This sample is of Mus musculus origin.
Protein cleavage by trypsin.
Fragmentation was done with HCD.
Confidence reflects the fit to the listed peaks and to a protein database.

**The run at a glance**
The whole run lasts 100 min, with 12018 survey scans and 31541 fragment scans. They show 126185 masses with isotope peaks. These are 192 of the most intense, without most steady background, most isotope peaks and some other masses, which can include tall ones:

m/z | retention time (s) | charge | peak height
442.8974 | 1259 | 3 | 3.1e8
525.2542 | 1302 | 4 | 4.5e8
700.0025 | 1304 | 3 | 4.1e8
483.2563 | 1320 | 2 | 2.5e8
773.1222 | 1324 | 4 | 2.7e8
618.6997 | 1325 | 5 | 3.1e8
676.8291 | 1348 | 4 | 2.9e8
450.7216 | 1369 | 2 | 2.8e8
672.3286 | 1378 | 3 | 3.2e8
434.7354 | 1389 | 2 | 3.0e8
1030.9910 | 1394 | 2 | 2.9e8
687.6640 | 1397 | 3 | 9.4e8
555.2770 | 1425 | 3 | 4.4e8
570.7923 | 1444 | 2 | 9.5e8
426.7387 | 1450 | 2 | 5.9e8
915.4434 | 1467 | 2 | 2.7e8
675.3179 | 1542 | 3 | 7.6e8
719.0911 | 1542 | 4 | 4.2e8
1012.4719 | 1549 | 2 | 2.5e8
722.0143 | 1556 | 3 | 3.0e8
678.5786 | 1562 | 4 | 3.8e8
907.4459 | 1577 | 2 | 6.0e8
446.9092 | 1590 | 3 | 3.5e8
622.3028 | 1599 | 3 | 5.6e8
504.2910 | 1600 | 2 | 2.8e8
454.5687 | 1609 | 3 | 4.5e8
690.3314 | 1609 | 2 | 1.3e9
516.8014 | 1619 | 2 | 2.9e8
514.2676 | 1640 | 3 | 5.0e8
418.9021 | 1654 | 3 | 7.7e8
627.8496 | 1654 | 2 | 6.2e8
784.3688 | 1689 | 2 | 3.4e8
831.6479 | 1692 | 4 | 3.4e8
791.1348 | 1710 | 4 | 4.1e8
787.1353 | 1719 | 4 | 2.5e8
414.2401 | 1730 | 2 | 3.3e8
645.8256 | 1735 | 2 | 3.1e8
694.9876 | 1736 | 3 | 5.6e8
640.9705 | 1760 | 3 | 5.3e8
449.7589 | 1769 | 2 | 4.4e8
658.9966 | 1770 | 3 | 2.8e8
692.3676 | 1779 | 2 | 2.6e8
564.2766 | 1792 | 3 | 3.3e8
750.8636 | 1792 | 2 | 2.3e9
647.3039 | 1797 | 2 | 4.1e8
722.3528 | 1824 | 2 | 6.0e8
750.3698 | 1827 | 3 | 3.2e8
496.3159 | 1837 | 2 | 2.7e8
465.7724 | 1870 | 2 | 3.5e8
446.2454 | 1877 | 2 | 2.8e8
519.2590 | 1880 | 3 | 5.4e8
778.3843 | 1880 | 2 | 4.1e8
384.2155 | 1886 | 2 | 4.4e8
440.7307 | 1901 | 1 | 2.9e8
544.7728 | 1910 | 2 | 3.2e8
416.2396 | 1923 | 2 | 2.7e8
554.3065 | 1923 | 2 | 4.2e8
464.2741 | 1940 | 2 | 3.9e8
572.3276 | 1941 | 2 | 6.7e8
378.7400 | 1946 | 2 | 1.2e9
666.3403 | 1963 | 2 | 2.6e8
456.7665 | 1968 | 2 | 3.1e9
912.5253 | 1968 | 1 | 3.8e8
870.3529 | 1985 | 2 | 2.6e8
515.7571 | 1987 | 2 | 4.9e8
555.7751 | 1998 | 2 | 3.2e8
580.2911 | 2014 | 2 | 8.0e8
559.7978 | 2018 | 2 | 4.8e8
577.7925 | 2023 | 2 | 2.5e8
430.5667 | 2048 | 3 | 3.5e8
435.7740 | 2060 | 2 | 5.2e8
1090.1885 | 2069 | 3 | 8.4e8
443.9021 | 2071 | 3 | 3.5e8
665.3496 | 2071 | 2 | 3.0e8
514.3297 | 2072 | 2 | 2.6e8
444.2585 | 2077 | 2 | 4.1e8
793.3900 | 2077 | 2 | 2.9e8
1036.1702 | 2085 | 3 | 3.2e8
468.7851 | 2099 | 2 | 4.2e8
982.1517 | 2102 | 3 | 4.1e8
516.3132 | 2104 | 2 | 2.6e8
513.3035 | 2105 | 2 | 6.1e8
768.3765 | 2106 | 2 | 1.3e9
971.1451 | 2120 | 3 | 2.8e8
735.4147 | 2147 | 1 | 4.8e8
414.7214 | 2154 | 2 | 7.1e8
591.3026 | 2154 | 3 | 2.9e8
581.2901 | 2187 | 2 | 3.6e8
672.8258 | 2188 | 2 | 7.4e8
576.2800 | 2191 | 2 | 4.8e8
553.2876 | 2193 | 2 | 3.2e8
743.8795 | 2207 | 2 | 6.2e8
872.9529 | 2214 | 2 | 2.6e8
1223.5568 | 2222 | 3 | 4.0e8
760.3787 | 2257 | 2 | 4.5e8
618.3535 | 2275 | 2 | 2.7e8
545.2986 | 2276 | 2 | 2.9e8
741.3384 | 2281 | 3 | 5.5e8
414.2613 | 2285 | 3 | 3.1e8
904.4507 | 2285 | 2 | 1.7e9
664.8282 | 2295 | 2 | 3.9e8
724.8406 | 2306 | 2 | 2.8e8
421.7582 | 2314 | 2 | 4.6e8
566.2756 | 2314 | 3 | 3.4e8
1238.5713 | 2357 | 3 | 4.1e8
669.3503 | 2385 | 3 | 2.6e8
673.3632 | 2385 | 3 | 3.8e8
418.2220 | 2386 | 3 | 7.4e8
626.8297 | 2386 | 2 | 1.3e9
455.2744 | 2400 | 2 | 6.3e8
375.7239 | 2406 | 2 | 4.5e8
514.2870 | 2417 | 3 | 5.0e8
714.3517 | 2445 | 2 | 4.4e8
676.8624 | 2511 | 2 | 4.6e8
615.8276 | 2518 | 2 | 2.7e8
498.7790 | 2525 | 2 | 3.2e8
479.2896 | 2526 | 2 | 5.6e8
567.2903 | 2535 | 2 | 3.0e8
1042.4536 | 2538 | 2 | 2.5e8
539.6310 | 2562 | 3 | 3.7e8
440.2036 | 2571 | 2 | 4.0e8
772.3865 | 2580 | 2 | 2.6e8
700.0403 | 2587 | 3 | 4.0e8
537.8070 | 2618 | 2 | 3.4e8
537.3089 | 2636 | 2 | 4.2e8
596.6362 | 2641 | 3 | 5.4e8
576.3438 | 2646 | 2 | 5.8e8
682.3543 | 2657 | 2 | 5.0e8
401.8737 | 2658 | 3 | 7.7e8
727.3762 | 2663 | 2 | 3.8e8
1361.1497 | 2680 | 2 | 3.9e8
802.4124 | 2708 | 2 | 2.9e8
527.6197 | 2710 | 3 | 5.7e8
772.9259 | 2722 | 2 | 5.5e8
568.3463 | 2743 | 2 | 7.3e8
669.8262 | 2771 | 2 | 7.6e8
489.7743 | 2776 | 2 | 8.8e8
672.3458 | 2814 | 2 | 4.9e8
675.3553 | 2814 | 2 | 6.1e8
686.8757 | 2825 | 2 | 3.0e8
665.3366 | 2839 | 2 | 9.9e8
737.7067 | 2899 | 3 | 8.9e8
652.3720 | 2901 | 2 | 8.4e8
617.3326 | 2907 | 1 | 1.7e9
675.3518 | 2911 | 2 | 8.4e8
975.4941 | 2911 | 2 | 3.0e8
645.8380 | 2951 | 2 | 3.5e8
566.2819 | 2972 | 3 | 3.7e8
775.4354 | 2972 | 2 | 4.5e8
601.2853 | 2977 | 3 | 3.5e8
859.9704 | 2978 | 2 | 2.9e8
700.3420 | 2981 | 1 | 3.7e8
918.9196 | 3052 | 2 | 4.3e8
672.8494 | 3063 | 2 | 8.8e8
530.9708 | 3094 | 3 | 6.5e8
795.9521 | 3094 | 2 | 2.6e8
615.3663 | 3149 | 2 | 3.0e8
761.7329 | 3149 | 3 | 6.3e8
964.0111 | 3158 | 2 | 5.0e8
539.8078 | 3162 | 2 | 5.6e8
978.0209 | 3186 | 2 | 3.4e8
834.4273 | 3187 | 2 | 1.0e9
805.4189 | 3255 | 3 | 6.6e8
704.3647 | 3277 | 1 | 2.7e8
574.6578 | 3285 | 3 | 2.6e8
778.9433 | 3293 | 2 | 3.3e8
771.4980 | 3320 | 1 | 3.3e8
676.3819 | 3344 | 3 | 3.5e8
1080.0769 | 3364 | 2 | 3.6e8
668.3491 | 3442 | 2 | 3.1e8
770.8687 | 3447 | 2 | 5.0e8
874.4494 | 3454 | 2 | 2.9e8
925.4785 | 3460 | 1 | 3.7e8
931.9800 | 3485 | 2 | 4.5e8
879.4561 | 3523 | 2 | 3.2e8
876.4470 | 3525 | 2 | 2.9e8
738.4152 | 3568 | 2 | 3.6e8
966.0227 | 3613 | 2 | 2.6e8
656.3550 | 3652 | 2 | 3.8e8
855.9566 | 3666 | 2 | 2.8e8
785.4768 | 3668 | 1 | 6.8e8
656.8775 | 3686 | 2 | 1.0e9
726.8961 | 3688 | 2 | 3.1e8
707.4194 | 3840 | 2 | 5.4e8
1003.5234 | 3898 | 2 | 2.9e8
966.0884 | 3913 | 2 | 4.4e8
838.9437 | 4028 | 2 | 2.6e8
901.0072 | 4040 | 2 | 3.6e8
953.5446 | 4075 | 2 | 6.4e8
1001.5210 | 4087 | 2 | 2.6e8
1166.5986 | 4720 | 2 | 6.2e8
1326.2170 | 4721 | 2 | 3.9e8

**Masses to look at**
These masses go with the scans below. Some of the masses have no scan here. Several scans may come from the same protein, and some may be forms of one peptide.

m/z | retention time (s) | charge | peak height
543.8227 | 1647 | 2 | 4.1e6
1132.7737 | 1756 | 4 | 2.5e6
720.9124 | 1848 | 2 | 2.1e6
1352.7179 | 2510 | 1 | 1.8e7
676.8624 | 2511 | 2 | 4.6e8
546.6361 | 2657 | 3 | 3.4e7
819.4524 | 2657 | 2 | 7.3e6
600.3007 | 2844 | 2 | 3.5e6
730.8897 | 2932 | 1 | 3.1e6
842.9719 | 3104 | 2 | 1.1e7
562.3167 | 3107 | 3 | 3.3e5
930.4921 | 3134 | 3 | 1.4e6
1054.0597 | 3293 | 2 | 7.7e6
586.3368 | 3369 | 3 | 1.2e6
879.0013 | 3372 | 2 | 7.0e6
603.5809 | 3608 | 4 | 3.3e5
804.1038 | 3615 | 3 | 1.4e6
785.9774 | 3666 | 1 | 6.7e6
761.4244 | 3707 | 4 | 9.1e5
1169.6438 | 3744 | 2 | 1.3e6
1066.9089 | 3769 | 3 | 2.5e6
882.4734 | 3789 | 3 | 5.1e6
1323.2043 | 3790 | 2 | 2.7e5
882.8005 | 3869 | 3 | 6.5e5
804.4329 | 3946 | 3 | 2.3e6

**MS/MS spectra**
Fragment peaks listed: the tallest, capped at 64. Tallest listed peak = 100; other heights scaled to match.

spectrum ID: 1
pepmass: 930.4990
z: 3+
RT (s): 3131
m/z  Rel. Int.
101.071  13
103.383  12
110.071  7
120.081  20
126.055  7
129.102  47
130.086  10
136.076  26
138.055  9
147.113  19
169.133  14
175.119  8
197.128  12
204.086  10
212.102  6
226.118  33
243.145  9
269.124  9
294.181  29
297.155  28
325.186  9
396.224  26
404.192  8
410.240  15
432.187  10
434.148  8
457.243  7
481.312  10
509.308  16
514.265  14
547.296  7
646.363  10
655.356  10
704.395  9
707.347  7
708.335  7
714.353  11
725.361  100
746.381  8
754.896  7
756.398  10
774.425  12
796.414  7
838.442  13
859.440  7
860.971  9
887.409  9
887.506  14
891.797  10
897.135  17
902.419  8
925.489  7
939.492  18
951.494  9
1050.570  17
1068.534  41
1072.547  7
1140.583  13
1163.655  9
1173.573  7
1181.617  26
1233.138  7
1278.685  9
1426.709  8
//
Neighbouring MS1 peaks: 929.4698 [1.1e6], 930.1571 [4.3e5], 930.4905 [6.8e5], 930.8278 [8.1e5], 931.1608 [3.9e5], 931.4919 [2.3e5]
Ranking: {"VPQAIHQLYLDSNKIETIPNGYFK isolated at M+1": "99%"}
From: Prolargin (Prelp, Q9JK53)
Peak identities:
- immonium Q, 101.071
- immonium H, 110.071
- immonium F, 120.081
- y1-H2O, 129.102
- y1-NH3, 130.086
- immonium Y, 136.076
- y1, 147.113
- a2, 169.133
- b2, 197.128
- int(PN), 212.102
- int(PQ), 226.118
- int(NK), 243.145
- int(PNG), 269.124
- y2, 294.181
- int(PQA), 297.155
- b3, 325.186
- b4, 396.224
- int(PQAI), 410.240
- int(PNGY), 432.187
- y3, 457.243
- a5, 481.312
- b5, 509.308
- y4, 514.265
- int(PQAIH), 547.296
- b6, 646.363
- y11^2, 655.356
- y6-NH3, 708.335
- y6, 725.361
- b7, 774.425
- y7, 838.442
- b15^2, 860.971
- b8, 887.506
- y23^3, 897.135
- b16^2, 925.489
- y8, 939.492
- b9, 1050.570
- y9, 1068.534
- y19^2, 1140.583
- b10, 1163.655
- y10, 1181.617
- b11, 1278.685

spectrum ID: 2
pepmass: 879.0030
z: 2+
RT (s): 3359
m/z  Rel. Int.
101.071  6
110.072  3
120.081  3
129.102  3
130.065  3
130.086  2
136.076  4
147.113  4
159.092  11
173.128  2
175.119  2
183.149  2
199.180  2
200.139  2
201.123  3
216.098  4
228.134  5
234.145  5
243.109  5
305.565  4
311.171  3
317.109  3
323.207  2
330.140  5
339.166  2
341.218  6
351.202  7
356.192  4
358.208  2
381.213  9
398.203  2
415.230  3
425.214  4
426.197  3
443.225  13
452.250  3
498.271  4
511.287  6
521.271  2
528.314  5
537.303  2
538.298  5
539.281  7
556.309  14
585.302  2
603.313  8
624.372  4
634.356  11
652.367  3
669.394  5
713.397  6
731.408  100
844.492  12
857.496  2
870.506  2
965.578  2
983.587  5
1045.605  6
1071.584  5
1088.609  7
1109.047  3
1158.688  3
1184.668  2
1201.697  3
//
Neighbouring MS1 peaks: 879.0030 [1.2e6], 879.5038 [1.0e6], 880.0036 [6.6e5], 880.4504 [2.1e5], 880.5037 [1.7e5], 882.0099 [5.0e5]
Ranking: {"LSQNLISR[+0.9840]IPPGVFSK": "90%"}
From: Prolargin (Prelp, Q9JK53)
Peak identities:
- immonium Q, 101.071
- immonium F, 120.081
- y1-H2O, 129.102
- y1-NH3, 130.086
- y1, 147.113
- a2, 173.128
- int(NL-CO), 200.139
- b2, 201.123
- int(SQ), 216.098
- int(NL), 228.134
- y2, 234.145
- int(QN), 243.109
- b3-H2O, 311.171
- int(SQN), 330.140
- int(NLI), 341.218
- int(PPGV), 351.202
- int(QNL), 356.192
- int(ISR[+0.9840]), 358.208
- y3, 381.213
- a4, 415.230
- b4-H2O, 425.214
- b4-NH3, 426.197
- b4, 443.225
- int(PPGVF), 498.271
- a5, 528.314
- y5, 537.303
- b5-H2O, 538.298
- b5-NH3, 539.281
- b5, 556.309
- int(PPGVFS), 585.302
- y6, 634.356
- b6-NH3, 652.367
- b6, 669.394
- y7-H2O, 713.397
- y7, 731.408
- y8, 844.492
- y10-NH3, 1071.584
- y10, 1088.609
- y11-NH3, 1184.668
- y11, 1201.697

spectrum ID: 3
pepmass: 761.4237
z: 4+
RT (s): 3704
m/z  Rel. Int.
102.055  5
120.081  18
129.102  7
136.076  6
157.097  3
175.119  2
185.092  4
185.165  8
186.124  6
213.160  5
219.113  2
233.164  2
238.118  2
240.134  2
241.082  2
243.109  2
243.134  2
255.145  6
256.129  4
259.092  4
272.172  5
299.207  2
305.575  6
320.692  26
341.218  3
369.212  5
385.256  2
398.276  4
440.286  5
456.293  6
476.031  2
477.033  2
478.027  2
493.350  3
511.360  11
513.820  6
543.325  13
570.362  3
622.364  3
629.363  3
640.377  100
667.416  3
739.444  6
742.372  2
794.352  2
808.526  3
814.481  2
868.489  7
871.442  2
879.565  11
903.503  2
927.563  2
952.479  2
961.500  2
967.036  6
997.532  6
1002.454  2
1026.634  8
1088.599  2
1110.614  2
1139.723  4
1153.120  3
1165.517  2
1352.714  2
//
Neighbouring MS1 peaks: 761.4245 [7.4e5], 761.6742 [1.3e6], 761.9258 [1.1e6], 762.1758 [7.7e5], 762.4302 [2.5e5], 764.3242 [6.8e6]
Ranking: {"VLGKLPSLAFLYMEKNQLEEVPSALPR": "99%"}
From: Prolargin (Prelp, Q9JK53)
Peak identities:
- immonium E, 102.055
- immonium F, 120.081
- immonium Y, 136.076
- int(PS-CO), 157.097
- y1, 175.119
- int(PS), 185.092
- a2, 185.165
- int(GK), 186.124
- b2, 213.160
- int(AF), 219.113
- int(PSA-H2O), 238.118
- int(EE-H2O), 241.082
- int(NQ), 243.109
- int(LE), 243.134
- y2-NH3, 255.145
- int(PSA), 256.129
- int(EE), 259.092
- y2, 272.172
- int(LGK), 299.207
- y6^2, 320.692
- int(PSLA), 369.212
- y3, 385.256
- b4, 398.276
- b9^2, 440.286
- y4, 456.293
- b5-H2O, 493.350
- b5, 511.360
- b10^2, 513.820
- y5, 543.325
- b11^2, 570.362
- y6-H2O, 622.364
- int(PSLAFL), 629.363
- y6, 640.377
- y7, 739.444
- b8, 808.526
- y8, 868.489
- b9, 879.565
- y16^2, 952.479
- b17^2, 967.036
- y9, 997.532
- b10, 1026.634
- y10, 1110.614
- b11, 1139.723
- y12, 1352.714

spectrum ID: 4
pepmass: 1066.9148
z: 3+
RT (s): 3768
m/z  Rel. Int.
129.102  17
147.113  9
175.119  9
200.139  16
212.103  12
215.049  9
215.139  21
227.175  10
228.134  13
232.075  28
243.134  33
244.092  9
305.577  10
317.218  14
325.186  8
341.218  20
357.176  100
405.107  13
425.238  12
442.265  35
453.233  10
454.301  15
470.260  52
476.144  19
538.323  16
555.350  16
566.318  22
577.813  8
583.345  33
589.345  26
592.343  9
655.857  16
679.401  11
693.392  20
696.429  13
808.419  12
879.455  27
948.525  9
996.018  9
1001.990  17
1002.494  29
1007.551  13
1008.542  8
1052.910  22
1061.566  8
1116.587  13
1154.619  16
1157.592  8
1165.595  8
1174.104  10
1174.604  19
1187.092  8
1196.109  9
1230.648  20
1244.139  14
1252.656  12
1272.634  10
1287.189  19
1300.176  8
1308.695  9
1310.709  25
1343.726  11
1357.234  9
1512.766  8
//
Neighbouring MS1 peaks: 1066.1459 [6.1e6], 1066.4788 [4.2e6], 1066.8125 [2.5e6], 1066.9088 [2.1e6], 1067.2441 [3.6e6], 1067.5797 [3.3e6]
Ranking: {"LENLLLLDLQHNRLSDGVFKADTFQGLK isolated at M+1": "55%", "LENLLLLDLQHN[+0.9840]RLSDGVFKADTFQGLK": "30%", "LENLLLLDLQ[+0.9840]HNRLSDGVFKADTFQGLK": "15%"}
Either deamidation, or the instrument picked a heavier isotope.
From: Prolargin (Prelp, Q9JK53)
Peak identities under the best match:
- y1-H2O, 129.102
- y1, 147.113
- int(KA), 200.139
- a2, 215.139
- int(LL), 227.175
- int(NL), 228.134
- b2, 243.134
- int(EN), 244.092
- y3, 317.218
- int(NLL), 341.218
- b3, 357.176
- a4, 442.265
- b4-NH3, 453.233
- int(NLLL), 454.301
- b4, 470.260
- a5, 555.350
- b5-NH3, 566.318
- y10^2, 577.813
- b5, 583.345
- y5, 592.343
- y12^2, 655.857
- b6-NH3, 679.401
- y6, 693.392
- b6, 696.429
- y7, 808.419
- y8, 879.455
- y9, 1007.551
- y9+i, 1008.542
- y10, 1154.619
- y12, 1310.709
- y14, 1512.766

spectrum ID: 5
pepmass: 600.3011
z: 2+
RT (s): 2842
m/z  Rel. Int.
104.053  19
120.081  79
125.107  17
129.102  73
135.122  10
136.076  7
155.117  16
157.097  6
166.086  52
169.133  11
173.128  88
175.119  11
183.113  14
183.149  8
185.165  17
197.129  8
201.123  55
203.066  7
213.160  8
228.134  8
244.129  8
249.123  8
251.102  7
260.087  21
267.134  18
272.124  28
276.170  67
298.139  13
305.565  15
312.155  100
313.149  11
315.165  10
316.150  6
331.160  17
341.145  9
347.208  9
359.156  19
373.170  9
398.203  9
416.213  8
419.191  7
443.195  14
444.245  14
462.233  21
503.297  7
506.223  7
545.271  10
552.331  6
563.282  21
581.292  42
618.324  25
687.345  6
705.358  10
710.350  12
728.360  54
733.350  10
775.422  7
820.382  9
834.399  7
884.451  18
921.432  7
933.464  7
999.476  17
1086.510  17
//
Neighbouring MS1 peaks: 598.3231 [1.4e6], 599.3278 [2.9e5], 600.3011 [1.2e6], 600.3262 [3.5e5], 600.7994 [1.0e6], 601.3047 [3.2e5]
Ranking: {"LSDGVFKADTF": "99%"}
From: Prolargin (Prelp, Q9JK53)
Peak identities:
- immonium F, 120.081
- int(GV-CO), 129.102
- int(GV), 157.097
- y1, 166.086
- a2, 173.128
- b2-H2O, 183.113
- b2, 201.123
- int(SD), 203.066
- y2-H2O, 249.123
- int(SDG), 260.087
- y2, 267.134
- int(DGV), 272.124
- int(FK), 276.170
- b3-H2O, 298.139
- int(KAD), 315.165
- b3, 316.150
- int(FKA), 347.208
- int(SDGV), 359.156
- b4, 373.170
- int(KADT), 416.213
- int(DGVF), 419.191
- int(FKAD), 462.233
- y5-H2O, 563.282
- y5, 581.292
- y6-H2O, 710.350
- y6, 728.360
- y8, 884.451
- b9, 933.464
- y9, 999.476
- y10, 1086.510

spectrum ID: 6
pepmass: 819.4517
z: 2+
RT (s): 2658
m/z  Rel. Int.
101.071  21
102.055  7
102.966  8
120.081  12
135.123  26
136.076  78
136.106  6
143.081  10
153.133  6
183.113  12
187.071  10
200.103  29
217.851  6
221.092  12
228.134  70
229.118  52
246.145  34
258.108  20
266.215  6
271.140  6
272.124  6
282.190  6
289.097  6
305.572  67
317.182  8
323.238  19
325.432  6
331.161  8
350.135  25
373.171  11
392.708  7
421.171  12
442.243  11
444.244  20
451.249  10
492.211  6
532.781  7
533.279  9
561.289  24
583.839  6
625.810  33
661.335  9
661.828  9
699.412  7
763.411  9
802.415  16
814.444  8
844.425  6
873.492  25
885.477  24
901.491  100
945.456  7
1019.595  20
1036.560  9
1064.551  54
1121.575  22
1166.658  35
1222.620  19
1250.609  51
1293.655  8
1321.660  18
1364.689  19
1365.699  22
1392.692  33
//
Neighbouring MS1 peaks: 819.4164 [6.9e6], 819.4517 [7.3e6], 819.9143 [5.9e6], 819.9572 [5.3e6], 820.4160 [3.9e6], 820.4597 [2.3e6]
Against scan 5, the neutral mass is about 438.30 Da heavier. The peaks in common include scan 5's b4. Shifted by that mass: that scan's y5 to 1019.595 (y9 here), y6 to 1166.658 (y10 here).
Ranking: {"LSDGVFK[+6.0201]ADTFQGLK[+6.0201]": "90%"}
From: Prolargin (Prelp, Q9JK53)
Peak identities:
- immonium Q, 101.071
- immonium F, 120.081
- y1-H2O, 135.123
- y1-NH3, 136.106
- y1, 153.133
- b2-H2O, 183.113
- y2, 266.215
- y3, 323.238
- b4, 373.171
- y10^2, 583.839
- y6, 699.412
- y7, 814.444
- y8, 885.477
- y9, 1019.595
- y10, 1166.658

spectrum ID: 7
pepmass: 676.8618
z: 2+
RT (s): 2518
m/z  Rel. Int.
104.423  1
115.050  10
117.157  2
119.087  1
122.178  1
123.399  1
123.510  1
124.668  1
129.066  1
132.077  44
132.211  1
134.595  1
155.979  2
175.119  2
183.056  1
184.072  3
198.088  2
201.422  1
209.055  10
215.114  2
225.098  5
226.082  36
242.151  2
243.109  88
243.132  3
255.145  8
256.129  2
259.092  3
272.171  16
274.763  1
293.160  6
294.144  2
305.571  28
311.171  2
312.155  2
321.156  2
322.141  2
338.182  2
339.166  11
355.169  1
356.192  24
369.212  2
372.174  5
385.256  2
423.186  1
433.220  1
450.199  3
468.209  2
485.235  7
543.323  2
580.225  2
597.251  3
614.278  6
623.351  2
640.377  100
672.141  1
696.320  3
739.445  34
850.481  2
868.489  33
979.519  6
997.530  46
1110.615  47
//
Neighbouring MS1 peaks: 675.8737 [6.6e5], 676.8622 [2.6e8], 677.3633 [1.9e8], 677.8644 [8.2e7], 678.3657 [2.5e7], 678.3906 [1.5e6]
Compared with scan 3, this peptide measures about 1689.96 Da lighter. Shared peaks include scan 3's y2, y3, y5, y6, y7, y8, y9 and y10.
Ranking: {"NQLEEVPSALPR": "99%"}
From: Prolargin (Prelp, Q9JK53)
Peak identities:
- y1, 175.119
- a2, 215.114
- b2-H2O, 225.098
- b2-NH3, 226.082
- int(QL), 242.151
- b2, 243.109
- int(LE), 243.132
- y2-NH3, 255.145
- int(PSA), 256.129
- int(EE), 259.092
- y2, 272.171
- b3-H2O, 338.182
- b3-NH3, 339.166
- b3, 356.192
- int(PSAL), 369.212
- int(LEE), 372.174
- y3, 385.256
- b4-NH3, 468.209
- b4, 485.235
- y5, 543.323
- b5-NH3, 597.251
- b5, 614.278
- y6-NH3, 623.351
- y6, 640.377
- b6-NH3, 696.320
- y7, 739.445
- y8-H2O, 850.481
- y8, 868.489
- y9-H2O, 979.519
- y9, 997.530
- y10, 1110.615

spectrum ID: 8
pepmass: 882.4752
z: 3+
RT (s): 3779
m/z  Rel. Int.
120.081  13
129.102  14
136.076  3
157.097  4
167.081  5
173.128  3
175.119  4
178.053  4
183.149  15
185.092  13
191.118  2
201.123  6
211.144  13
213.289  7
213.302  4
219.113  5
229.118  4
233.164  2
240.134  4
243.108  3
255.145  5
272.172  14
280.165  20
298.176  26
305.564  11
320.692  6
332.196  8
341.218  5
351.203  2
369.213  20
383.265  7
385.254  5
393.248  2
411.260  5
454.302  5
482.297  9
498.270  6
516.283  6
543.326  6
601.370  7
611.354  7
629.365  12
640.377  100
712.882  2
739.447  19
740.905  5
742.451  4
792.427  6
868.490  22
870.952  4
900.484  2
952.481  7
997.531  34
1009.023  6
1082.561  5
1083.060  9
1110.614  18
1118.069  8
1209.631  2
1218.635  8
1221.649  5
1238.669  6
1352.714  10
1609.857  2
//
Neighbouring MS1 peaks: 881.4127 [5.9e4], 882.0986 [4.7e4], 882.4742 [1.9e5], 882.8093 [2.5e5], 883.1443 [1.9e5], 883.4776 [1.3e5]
Compared with scan 3, this peptide measures about 397.26 Da lighter. Shared peaks include scan 3's y6, y6^2, y7, y8, y9, y10, y12 and y16^2. Shifted by that mass: that scan's b8 to 411.260 (b4 here), b9 to 482.297 (b5 here), b10 to 629.365 (b6 here), b11 to 742.451 (b7 here).
Ranking: {"LPSLAFLYMEKNQLEEVPSALPR": "99%"}
From: Prolargin (Prelp, Q9JK53)
Peak identities:
- immonium F, 120.081
- immonium Y, 136.076
- int(PS-CO), 157.097
- int(PS-H2O), 167.081
- int(SL-CO), 173.128
- y1, 175.119
- a2, 183.149
- int(PS), 185.092
- int(AF-CO), 191.118
- int(SL), 201.123
- b2, 211.144
- int(AF), 219.113
- int(EV), 229.118
- int(NQ), 243.108
- y2-NH3, 255.145
- y2, 272.172
- b3-H2O, 280.165
- b3, 298.176
- y6^2, 320.692
- int(LAF), 332.196
- int(PSLA), 369.213
- a4, 383.265
- y3, 385.254
- b4-H2O, 393.248
- b4, 411.260
- a5, 454.302
- b5, 482.297
- int(PSLAF), 516.283
- y5, 543.326
- a6, 601.370
- b6-H2O, 611.354
- b6, 629.365
- y6, 640.377
- y7, 739.447
- y13^2, 740.905
- b7, 742.451
- y8, 868.490
- y15^2, 870.952
- y16^2, 952.481
- y9, 997.531
- y17^2, 1009.023
- y18^2, 1082.561
- y18^2+i, 1083.060
- y10, 1110.614
- y19^2, 1118.069
- y21-NH3^2, 1209.631
- y11-NH3, 1221.649
- y11, 1238.669
- y12, 1352.714
- y14, 1609.857

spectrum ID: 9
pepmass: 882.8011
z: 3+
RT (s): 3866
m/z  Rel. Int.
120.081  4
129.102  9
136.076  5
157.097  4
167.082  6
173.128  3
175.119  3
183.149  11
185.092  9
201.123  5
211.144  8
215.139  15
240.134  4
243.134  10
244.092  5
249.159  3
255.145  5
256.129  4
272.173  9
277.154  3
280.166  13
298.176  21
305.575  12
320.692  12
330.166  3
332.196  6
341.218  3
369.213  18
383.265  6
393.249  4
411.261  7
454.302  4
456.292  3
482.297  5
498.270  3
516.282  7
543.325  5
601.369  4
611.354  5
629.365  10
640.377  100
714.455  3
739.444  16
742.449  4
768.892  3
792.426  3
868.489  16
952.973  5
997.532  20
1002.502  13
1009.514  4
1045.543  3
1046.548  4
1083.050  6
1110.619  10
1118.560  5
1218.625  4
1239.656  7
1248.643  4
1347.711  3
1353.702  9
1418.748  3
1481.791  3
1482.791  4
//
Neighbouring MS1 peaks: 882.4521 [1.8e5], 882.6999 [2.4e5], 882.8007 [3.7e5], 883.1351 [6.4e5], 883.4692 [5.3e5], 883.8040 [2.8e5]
Relative to scan 8, this peptide measures about 0.98 Da heavier. The peaks in common include that scan's y2, y5, y6, y6^2, y7, y8, y9 and y10. Moved by the same mass, divided by the ion's charge: scan 8's y11 to 1239.656, y12 to 1353.702, y16^2 to 952.973, y17^2 to 1009.514, y18^2 to 1083.050.
Ranking: {"LPSLAFLYMEKNQ[+0.9840]LEEVPSALPR": "85%", "LPSLAFLYMEKN[+0.9840]QLEEVPSALPR": "10%"}
Too few site-determining ions to place the modification firmly.
From: Prolargin (Prelp, Q9JK53)
Peak identities under the best match:
- immonium F, 120.081
- immonium Y, 136.076
- int(PS-CO), 157.097
- int(PS-H2O), 167.082
- int(SL-CO), 173.128
- y1, 175.119
- a2, 183.149
- int(PS), 185.092
- int(SL), 201.123
- b2, 211.144
- int(Q[+0.9840]L-CO), 215.139
- int(Q[+0.9840]L), 243.134
- int(NQ[+0.9840]), 244.092
- int(LY-CO), 249.159
- y2-NH3, 255.145
- int(PSA), 256.129
- y2, 272.173
- int(LY), 277.154
- b3-H2O, 280.166
- b3, 298.176
- y6^2, 320.692
- int(LAF), 332.196
- int(PSLA), 369.213
- a4, 383.265
- b4-H2O, 393.249
- b4, 411.261
- a5, 454.302
- y4, 456.292
- b5, 482.297
- int(PSLAF), 516.282
- y5, 543.325
- a6, 601.369
- b6-H2O, 611.354
- b6, 629.365
- y6, 640.377
- a7, 714.455
- y7, 739.444
- b7, 742.449
- b13^2, 768.892
- y8, 868.489
- y16^2, 952.973
- y9, 997.532
- y17^2, 1009.514
- y18^2, 1083.050
- y10, 1110.619
- y19^2, 1118.560
- y21^2, 1218.625
- y11, 1239.656
- y12, 1353.702
- y13, 1481.791
- y13+i, 1482.791

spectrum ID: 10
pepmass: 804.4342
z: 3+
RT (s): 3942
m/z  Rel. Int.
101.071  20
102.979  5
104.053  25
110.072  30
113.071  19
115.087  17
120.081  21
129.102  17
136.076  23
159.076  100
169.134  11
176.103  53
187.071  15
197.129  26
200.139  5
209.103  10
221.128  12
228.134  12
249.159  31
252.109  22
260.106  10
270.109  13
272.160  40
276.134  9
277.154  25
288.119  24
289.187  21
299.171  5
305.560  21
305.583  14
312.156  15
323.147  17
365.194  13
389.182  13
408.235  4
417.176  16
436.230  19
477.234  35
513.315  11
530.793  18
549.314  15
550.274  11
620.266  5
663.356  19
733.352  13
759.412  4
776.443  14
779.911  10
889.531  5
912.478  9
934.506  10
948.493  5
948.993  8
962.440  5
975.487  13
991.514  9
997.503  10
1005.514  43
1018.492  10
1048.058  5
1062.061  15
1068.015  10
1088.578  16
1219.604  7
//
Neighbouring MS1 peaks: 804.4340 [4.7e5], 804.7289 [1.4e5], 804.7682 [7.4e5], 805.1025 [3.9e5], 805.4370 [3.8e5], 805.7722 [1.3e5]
Ranking: {"ADTFQGLKNLMQLNLAHNILR[+0.9840]": "75%", "anything else": "25%"}
From: Prolargin (Prelp, Q9JK53), if the peptide is right
Peak identities:
- immonium Q, 101.071
- immonium M, 104.053
- immonium H, 110.072
- immonium F, 120.081
- a2, 159.076
- y1, 176.103
- b2, 187.071
- int(NL-CO), 200.139
- int(AH), 209.103
- int(NL), 228.134
- int(HN), 252.109
- int(MQ), 260.106
- b3-H2O, 270.109
- y2-NH3, 272.160
- int(FQ), 276.134
- b3, 288.119
- y2, 289.187
- int(QGL), 299.171
- int(AHN), 323.147
- int(HNI), 365.194
- b4-H2O, 417.176
- int(NLAH), 436.230
- b6, 620.266
- b7, 733.352
- y8-NH3, 934.506
- b17^2, 948.493
- b17^2+i, 948.993
- b9, 975.487
- b18^2, 1005.514
- b19^2, 1062.061
- b10, 1088.578
- b11, 1219.604

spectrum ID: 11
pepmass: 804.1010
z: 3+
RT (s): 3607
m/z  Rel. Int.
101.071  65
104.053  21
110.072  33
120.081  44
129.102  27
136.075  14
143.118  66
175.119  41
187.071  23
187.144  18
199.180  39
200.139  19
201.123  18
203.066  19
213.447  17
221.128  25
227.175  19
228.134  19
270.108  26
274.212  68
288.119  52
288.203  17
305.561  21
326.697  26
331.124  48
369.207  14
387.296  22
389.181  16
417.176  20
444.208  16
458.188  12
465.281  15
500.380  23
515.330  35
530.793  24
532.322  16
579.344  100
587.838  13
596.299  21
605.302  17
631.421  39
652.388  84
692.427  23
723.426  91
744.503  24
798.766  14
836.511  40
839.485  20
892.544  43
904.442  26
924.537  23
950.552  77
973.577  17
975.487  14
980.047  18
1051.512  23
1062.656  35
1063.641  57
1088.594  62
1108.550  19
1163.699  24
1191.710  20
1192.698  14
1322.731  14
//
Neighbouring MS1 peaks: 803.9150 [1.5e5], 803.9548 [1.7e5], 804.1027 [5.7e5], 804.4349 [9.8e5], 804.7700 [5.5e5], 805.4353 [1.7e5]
Ranking: {"ADTFQGLKNLMQLNLAHNILR": "90%"}
From: Prolargin (Prelp, Q9JK53)
Peak identities:
- immonium Q, 101.071
- immonium M, 104.053
- immonium H, 110.072
- immonium F, 120.081
- y1, 175.119
- b2, 187.071
- int(IL-CO), 199.180
- int(NL-CO), 200.139
- int(IL), 227.175
- int(NL), 228.134
- b3-H2O, 270.108
- b3, 288.119
- y2, 288.203
- y5^2, 326.697
- b4-H2O, 417.176
- y4, 515.330
- y9^2, 532.322
- y10-NH3^2, 587.838
- y5, 652.388
- y6, 723.426
- y7, 836.511
- y14^2, 839.485
- y16^2, 924.537
- y8, 950.552
- b9, 975.487
- y17-NH3^2, 980.047
- y9, 1063.641
- y11, 1322.731

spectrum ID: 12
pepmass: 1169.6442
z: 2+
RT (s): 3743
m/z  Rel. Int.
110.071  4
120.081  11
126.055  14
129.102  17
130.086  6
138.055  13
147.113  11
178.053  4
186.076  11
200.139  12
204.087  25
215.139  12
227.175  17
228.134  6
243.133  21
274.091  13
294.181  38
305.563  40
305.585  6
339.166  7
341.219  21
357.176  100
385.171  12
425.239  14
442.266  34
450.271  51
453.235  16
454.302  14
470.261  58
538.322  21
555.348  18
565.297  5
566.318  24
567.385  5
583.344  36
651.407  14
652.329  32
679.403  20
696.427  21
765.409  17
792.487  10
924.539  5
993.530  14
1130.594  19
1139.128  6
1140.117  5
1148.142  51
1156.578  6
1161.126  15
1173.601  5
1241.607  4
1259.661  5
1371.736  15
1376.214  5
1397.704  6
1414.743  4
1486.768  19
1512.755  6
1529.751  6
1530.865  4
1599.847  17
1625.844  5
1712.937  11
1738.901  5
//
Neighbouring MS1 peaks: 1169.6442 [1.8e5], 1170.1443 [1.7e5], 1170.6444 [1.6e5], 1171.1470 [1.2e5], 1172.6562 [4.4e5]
Ranking: {"LENLLLLDLQHNR[+0.9840]LSDGVFK": "90%", "LENLLLLDLQHN[+0.9840]RLSDGVFK": "5%"}
Too few site-determining ions to place the modification firmly.
From: Prolargin (Prelp, Q9JK53)
Peak identities under the best match:
- immonium H, 110.071
- immonium F, 120.081
- y1-H2O, 129.102
- y1-NH3, 130.086
- y1, 147.113
- int(NL-CO), 200.139
- a2, 215.139
- int(LL), 227.175
- int(NL), 228.134
- b2, 243.133
- y2, 294.181
- b3-H2O, 339.166
- int(NLL), 341.219
- b3, 357.176
- a4, 442.266
- y4, 450.271
- b4-NH3, 453.235
- int(NLLL), 454.302
- b4, 470.261
- a5, 555.348
- y5, 565.297
- b5-NH3, 566.318
- b5, 583.344
- y6, 652.329
- b6-NH3, 679.403
- b6, 696.427
- y7, 765.409
- b7-NH3, 792.487
- b8, 924.539
- y10-NH3, 1156.578
- prec-NH3^2, 1161.126
- y10, 1173.601
- y12-NH3, 1397.704
- y12, 1414.743
- y13-NH3, 1512.755
- y15-NH3, 1738.901

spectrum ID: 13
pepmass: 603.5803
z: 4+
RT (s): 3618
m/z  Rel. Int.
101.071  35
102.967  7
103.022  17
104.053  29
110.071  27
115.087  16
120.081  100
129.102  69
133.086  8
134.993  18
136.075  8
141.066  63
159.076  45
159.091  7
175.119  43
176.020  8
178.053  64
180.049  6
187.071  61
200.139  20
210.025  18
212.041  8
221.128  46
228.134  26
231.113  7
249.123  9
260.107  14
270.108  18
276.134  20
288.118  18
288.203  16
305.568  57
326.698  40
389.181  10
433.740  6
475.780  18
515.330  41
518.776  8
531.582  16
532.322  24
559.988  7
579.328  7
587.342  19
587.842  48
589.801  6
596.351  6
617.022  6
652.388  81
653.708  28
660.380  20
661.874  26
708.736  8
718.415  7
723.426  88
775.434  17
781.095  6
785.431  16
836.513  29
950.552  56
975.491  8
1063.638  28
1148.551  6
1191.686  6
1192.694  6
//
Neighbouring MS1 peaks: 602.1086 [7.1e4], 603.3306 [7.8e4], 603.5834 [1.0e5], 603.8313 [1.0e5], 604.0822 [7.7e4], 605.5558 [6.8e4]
Ranking: {"ADTFQGLKNLMQLNLAHNILR isolated at M+1": "95%"}
From: Prolargin (Prelp, Q9JK53)
Peak identities:
- immonium Q, 101.071
- immonium M, 104.053
- immonium H, 110.071
- immonium F, 120.081
- a2, 159.076
- y1, 175.119
- b2, 187.071
- int(NL-CO), 200.139
- int(TF-CO), 221.128
- int(NL), 228.134
- int(TF-H2O), 231.113
- int(TF), 249.123
- int(MQ), 260.107
- b3-H2O, 270.108
- int(FQ), 276.134
- b3, 288.118
- y2, 288.203
- y5^2, 326.698
- y8^2, 475.780
- y4, 515.330
- y9^2, 532.322
- y14^3, 559.988
- y10-NH3^2, 587.842
- y10^2, 596.351
- y5, 652.388
- y11^2, 661.874
- y12^2, 718.415
- y6, 723.426
- y13^2, 775.434
- y7, 836.513
- y8, 950.552
- b9, 975.491
- y9, 1063.638
- y10, 1191.686
- y10+i, 1192.694

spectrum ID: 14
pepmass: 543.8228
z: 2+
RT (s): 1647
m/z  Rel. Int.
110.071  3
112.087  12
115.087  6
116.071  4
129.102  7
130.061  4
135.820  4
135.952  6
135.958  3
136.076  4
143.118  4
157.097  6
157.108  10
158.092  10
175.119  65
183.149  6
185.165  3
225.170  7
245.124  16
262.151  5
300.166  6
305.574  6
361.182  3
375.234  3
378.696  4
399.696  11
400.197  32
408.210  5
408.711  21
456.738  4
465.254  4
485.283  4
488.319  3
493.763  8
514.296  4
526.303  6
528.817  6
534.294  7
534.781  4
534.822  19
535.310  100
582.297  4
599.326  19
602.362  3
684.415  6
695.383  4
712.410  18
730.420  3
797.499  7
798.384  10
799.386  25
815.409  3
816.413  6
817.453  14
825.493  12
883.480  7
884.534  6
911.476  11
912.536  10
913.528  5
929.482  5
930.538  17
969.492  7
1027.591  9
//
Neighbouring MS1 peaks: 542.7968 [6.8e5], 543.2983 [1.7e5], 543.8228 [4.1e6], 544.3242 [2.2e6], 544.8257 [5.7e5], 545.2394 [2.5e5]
Ranking: {"RLSQNLISR": "99%"}
From: Prolargin (Prelp, Q9JK53)
Peak identities:
- immonium R-NH3, 112.087
- y1-H2O, 157.108
- y1-NH3, 158.092
- y1, 175.119
- y2-NH3, 245.124
- y2, 262.151
- b5^2, 300.166
- y3, 375.234
- b4, 485.283
- y4, 488.319
- prec-H2O^2, 534.822
- prec-NH3^2, 535.310
- b5-NH3, 582.297
- b5, 599.326
- y5, 602.362
- a6, 684.415
- b6-NH3, 695.383
- b6, 712.410
- y6, 730.420
- a7, 797.499
- y7, 817.453
- b7, 825.493
- y8, 930.538

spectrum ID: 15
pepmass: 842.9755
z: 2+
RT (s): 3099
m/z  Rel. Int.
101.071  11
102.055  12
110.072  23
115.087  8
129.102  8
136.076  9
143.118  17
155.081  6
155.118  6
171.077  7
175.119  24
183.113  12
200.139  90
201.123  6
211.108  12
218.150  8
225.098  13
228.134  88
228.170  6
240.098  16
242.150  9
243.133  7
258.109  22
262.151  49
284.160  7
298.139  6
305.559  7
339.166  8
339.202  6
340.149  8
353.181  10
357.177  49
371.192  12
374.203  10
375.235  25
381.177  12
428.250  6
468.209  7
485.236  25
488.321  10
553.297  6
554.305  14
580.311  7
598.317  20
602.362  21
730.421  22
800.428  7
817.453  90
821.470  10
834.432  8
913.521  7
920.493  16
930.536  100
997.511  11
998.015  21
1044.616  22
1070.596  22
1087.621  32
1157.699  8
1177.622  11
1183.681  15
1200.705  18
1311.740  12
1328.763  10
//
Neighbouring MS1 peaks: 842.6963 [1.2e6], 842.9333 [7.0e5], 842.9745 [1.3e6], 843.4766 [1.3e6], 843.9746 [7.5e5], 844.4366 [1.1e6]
Relative to scan 14, the neutral mass is about 598.31 Da heavier. Recurring here: scan 14's y1, y2, y3, y4, y5, y6, y7 and y8.
Ranking: {"NLEQLR[+0.9840]LSQNLISR": "90%"}
From: Prolargin (Prelp, Q9JK53)
Peak identities:
- immonium Q, 101.071
- immonium E, 102.055
- y1, 175.119
- int(LS-H2O), 183.113
- a2, 200.139
- int(LS), 201.123
- b2-NH3, 211.108
- b2, 228.134
- int(EQ-H2O), 240.098
- int(QL), 242.150
- int(LE), 243.133
- int(EQ), 258.109
- y2, 262.151
- b3-H2O, 339.166
- b3-NH3, 340.149
- int(LEQ-H2O), 353.181
- b3, 357.177
- int(LEQ), 371.192
- y3, 375.235
- int(NLIS), 428.250
- b4-NH3, 468.209
- b4, 485.236
- y4, 488.321
- b5-H2O, 580.311
- b5, 598.317
- y5, 602.362
- y6, 730.421
- y7-NH3, 800.428
- y7, 817.453
- y8, 930.536
- y9-NH3, 1070.596
- y9, 1087.621
- y10-NH3, 1183.681
- y10, 1200.705
- y11-NH3, 1311.740
- y11, 1328.763

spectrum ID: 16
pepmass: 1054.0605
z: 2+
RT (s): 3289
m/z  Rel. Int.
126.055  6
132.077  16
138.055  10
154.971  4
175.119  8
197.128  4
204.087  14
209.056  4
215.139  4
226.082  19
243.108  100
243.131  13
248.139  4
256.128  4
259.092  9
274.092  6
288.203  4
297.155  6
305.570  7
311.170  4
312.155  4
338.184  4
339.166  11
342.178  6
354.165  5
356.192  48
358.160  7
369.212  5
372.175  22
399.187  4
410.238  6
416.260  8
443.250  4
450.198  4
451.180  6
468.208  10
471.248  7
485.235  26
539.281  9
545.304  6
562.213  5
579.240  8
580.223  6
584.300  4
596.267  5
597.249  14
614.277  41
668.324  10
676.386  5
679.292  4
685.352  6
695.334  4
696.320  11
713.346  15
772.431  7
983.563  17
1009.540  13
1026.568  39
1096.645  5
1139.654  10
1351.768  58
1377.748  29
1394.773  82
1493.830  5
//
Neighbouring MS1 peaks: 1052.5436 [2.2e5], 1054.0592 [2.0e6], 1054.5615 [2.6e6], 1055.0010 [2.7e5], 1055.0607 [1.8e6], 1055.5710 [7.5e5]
Compared with scan 7, this peptide measures about 754.40 Da heavier. Shared peaks include scan 7's b2, b3, b4, b5 and y1. Shifted by that mass: that scan's y2 to 1026.568 (y8 here), y3 to 1139.654 (y9 here), y6 to 1394.773 (y12 here), y7 to 1493.830 (y13 here).
Ranking: {"NQLEEVPSALPR[+0.9840]NLEQLR": "99%"}
From: Prolargin (Prelp, Q9JK53)
Peak identities:
- y1, 175.119
- int(VP), 197.128
- int(LE-CO), 215.139
- b2-NH3, 226.082
- b2, 243.108
- int(LE), 243.131
- int(PSA), 256.128
- int(EE), 259.092
- y2, 288.203
- b3-H2O, 338.184
- b3-NH3, 339.166
- int(LEE-H2O), 354.165
- b3, 356.192
- int(EEV), 358.160
- int(PSAL), 369.212
- int(LEE), 372.175
- y3, 416.260
- b4-NH3, 468.208
- int(LEEV), 471.248
- b4, 485.235
- y4, 545.304
- b5-H2O, 596.267
- b5-NH3, 597.249
- b5, 614.277
- a6, 685.352
- b6-H2O, 695.334
- b6-NH3, 696.320
- b6, 713.346
- y6, 772.431
- y8-NH3, 1009.540
- y8, 1026.568
- y9, 1139.654
- y12-NH3, 1377.748
- y12, 1394.773
- y13, 1493.830

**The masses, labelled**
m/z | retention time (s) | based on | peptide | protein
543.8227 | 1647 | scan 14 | RLSQNLISR | Prelp
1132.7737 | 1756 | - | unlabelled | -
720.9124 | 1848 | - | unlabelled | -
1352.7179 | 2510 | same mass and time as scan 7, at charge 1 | NQLEEVPSALPR | Prelp
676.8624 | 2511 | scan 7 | NQLEEVPSALPR | Prelp
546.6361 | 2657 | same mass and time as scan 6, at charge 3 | LSDGVFK[+6.0201]ADTFQGLK[+6.0201] | Prelp
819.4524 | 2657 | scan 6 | LSDGVFK[+6.0201]ADTFQGLK[+6.0201] | Prelp
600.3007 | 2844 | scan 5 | LSDGVFKADTF | Prelp
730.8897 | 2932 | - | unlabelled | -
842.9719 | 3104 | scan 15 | NLEQLR[+0.9840]LSQNLISR | Prelp
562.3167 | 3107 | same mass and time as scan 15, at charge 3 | NLEQLR[+0.9840]LSQNLISR | Prelp
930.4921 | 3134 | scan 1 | VPQAIHQLYLDSNKIETIPNGYFK isolated at M+1 | Prelp
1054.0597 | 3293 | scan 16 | NQLEEVPSALPR[+0.9840]NLEQLR | Prelp
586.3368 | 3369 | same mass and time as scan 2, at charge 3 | LSQNLISR[+0.9840]IPPGVFSK | Prelp
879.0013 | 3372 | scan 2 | LSQNLISR[+0.9840]IPPGVFSK | Prelp
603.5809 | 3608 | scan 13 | ADTFQGLKNLMQLNLAHNILR isolated at M+1 | Prelp
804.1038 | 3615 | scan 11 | ADTFQGLKNLMQLNLAHNILR | Prelp
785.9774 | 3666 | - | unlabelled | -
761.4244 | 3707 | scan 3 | VLGKLPSLAFLYMEKNQLEEVPSALPR | Prelp
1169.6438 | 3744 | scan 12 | LENLLLLDLQHNR[+0.9840]LSDGVFK (site uncertain) | Prelp
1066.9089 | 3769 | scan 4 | LENLLLLDLQHNRLSDGVFKADTFQGLK isolated at M+1 (uncertain) | Prelp
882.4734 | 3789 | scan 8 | LPSLAFLYMEKNQLEEVPSALPR | Prelp
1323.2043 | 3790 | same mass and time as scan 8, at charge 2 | LPSLAFLYMEKNQLEEVPSALPR | Prelp
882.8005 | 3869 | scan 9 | LPSLAFLYMEKNQ[+0.9840]LEEVPSALPR (site uncertain) | Prelp
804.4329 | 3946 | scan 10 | ADTFQGLKNLMQLNLAHNILR[+0.9840] (uncertain) | Prelp, if the peptide is right

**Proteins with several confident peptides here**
- Scans 1, 2, 3, 4, 5, 6, 7, 8, 9, 11, 12, 13, 14, 15 and 16: 13 peptides of Prolargin (Prelp, Q9JK53). These scans cover residues 141-230 and 236-259 of its 378 residues. Scan 10 may belong here too.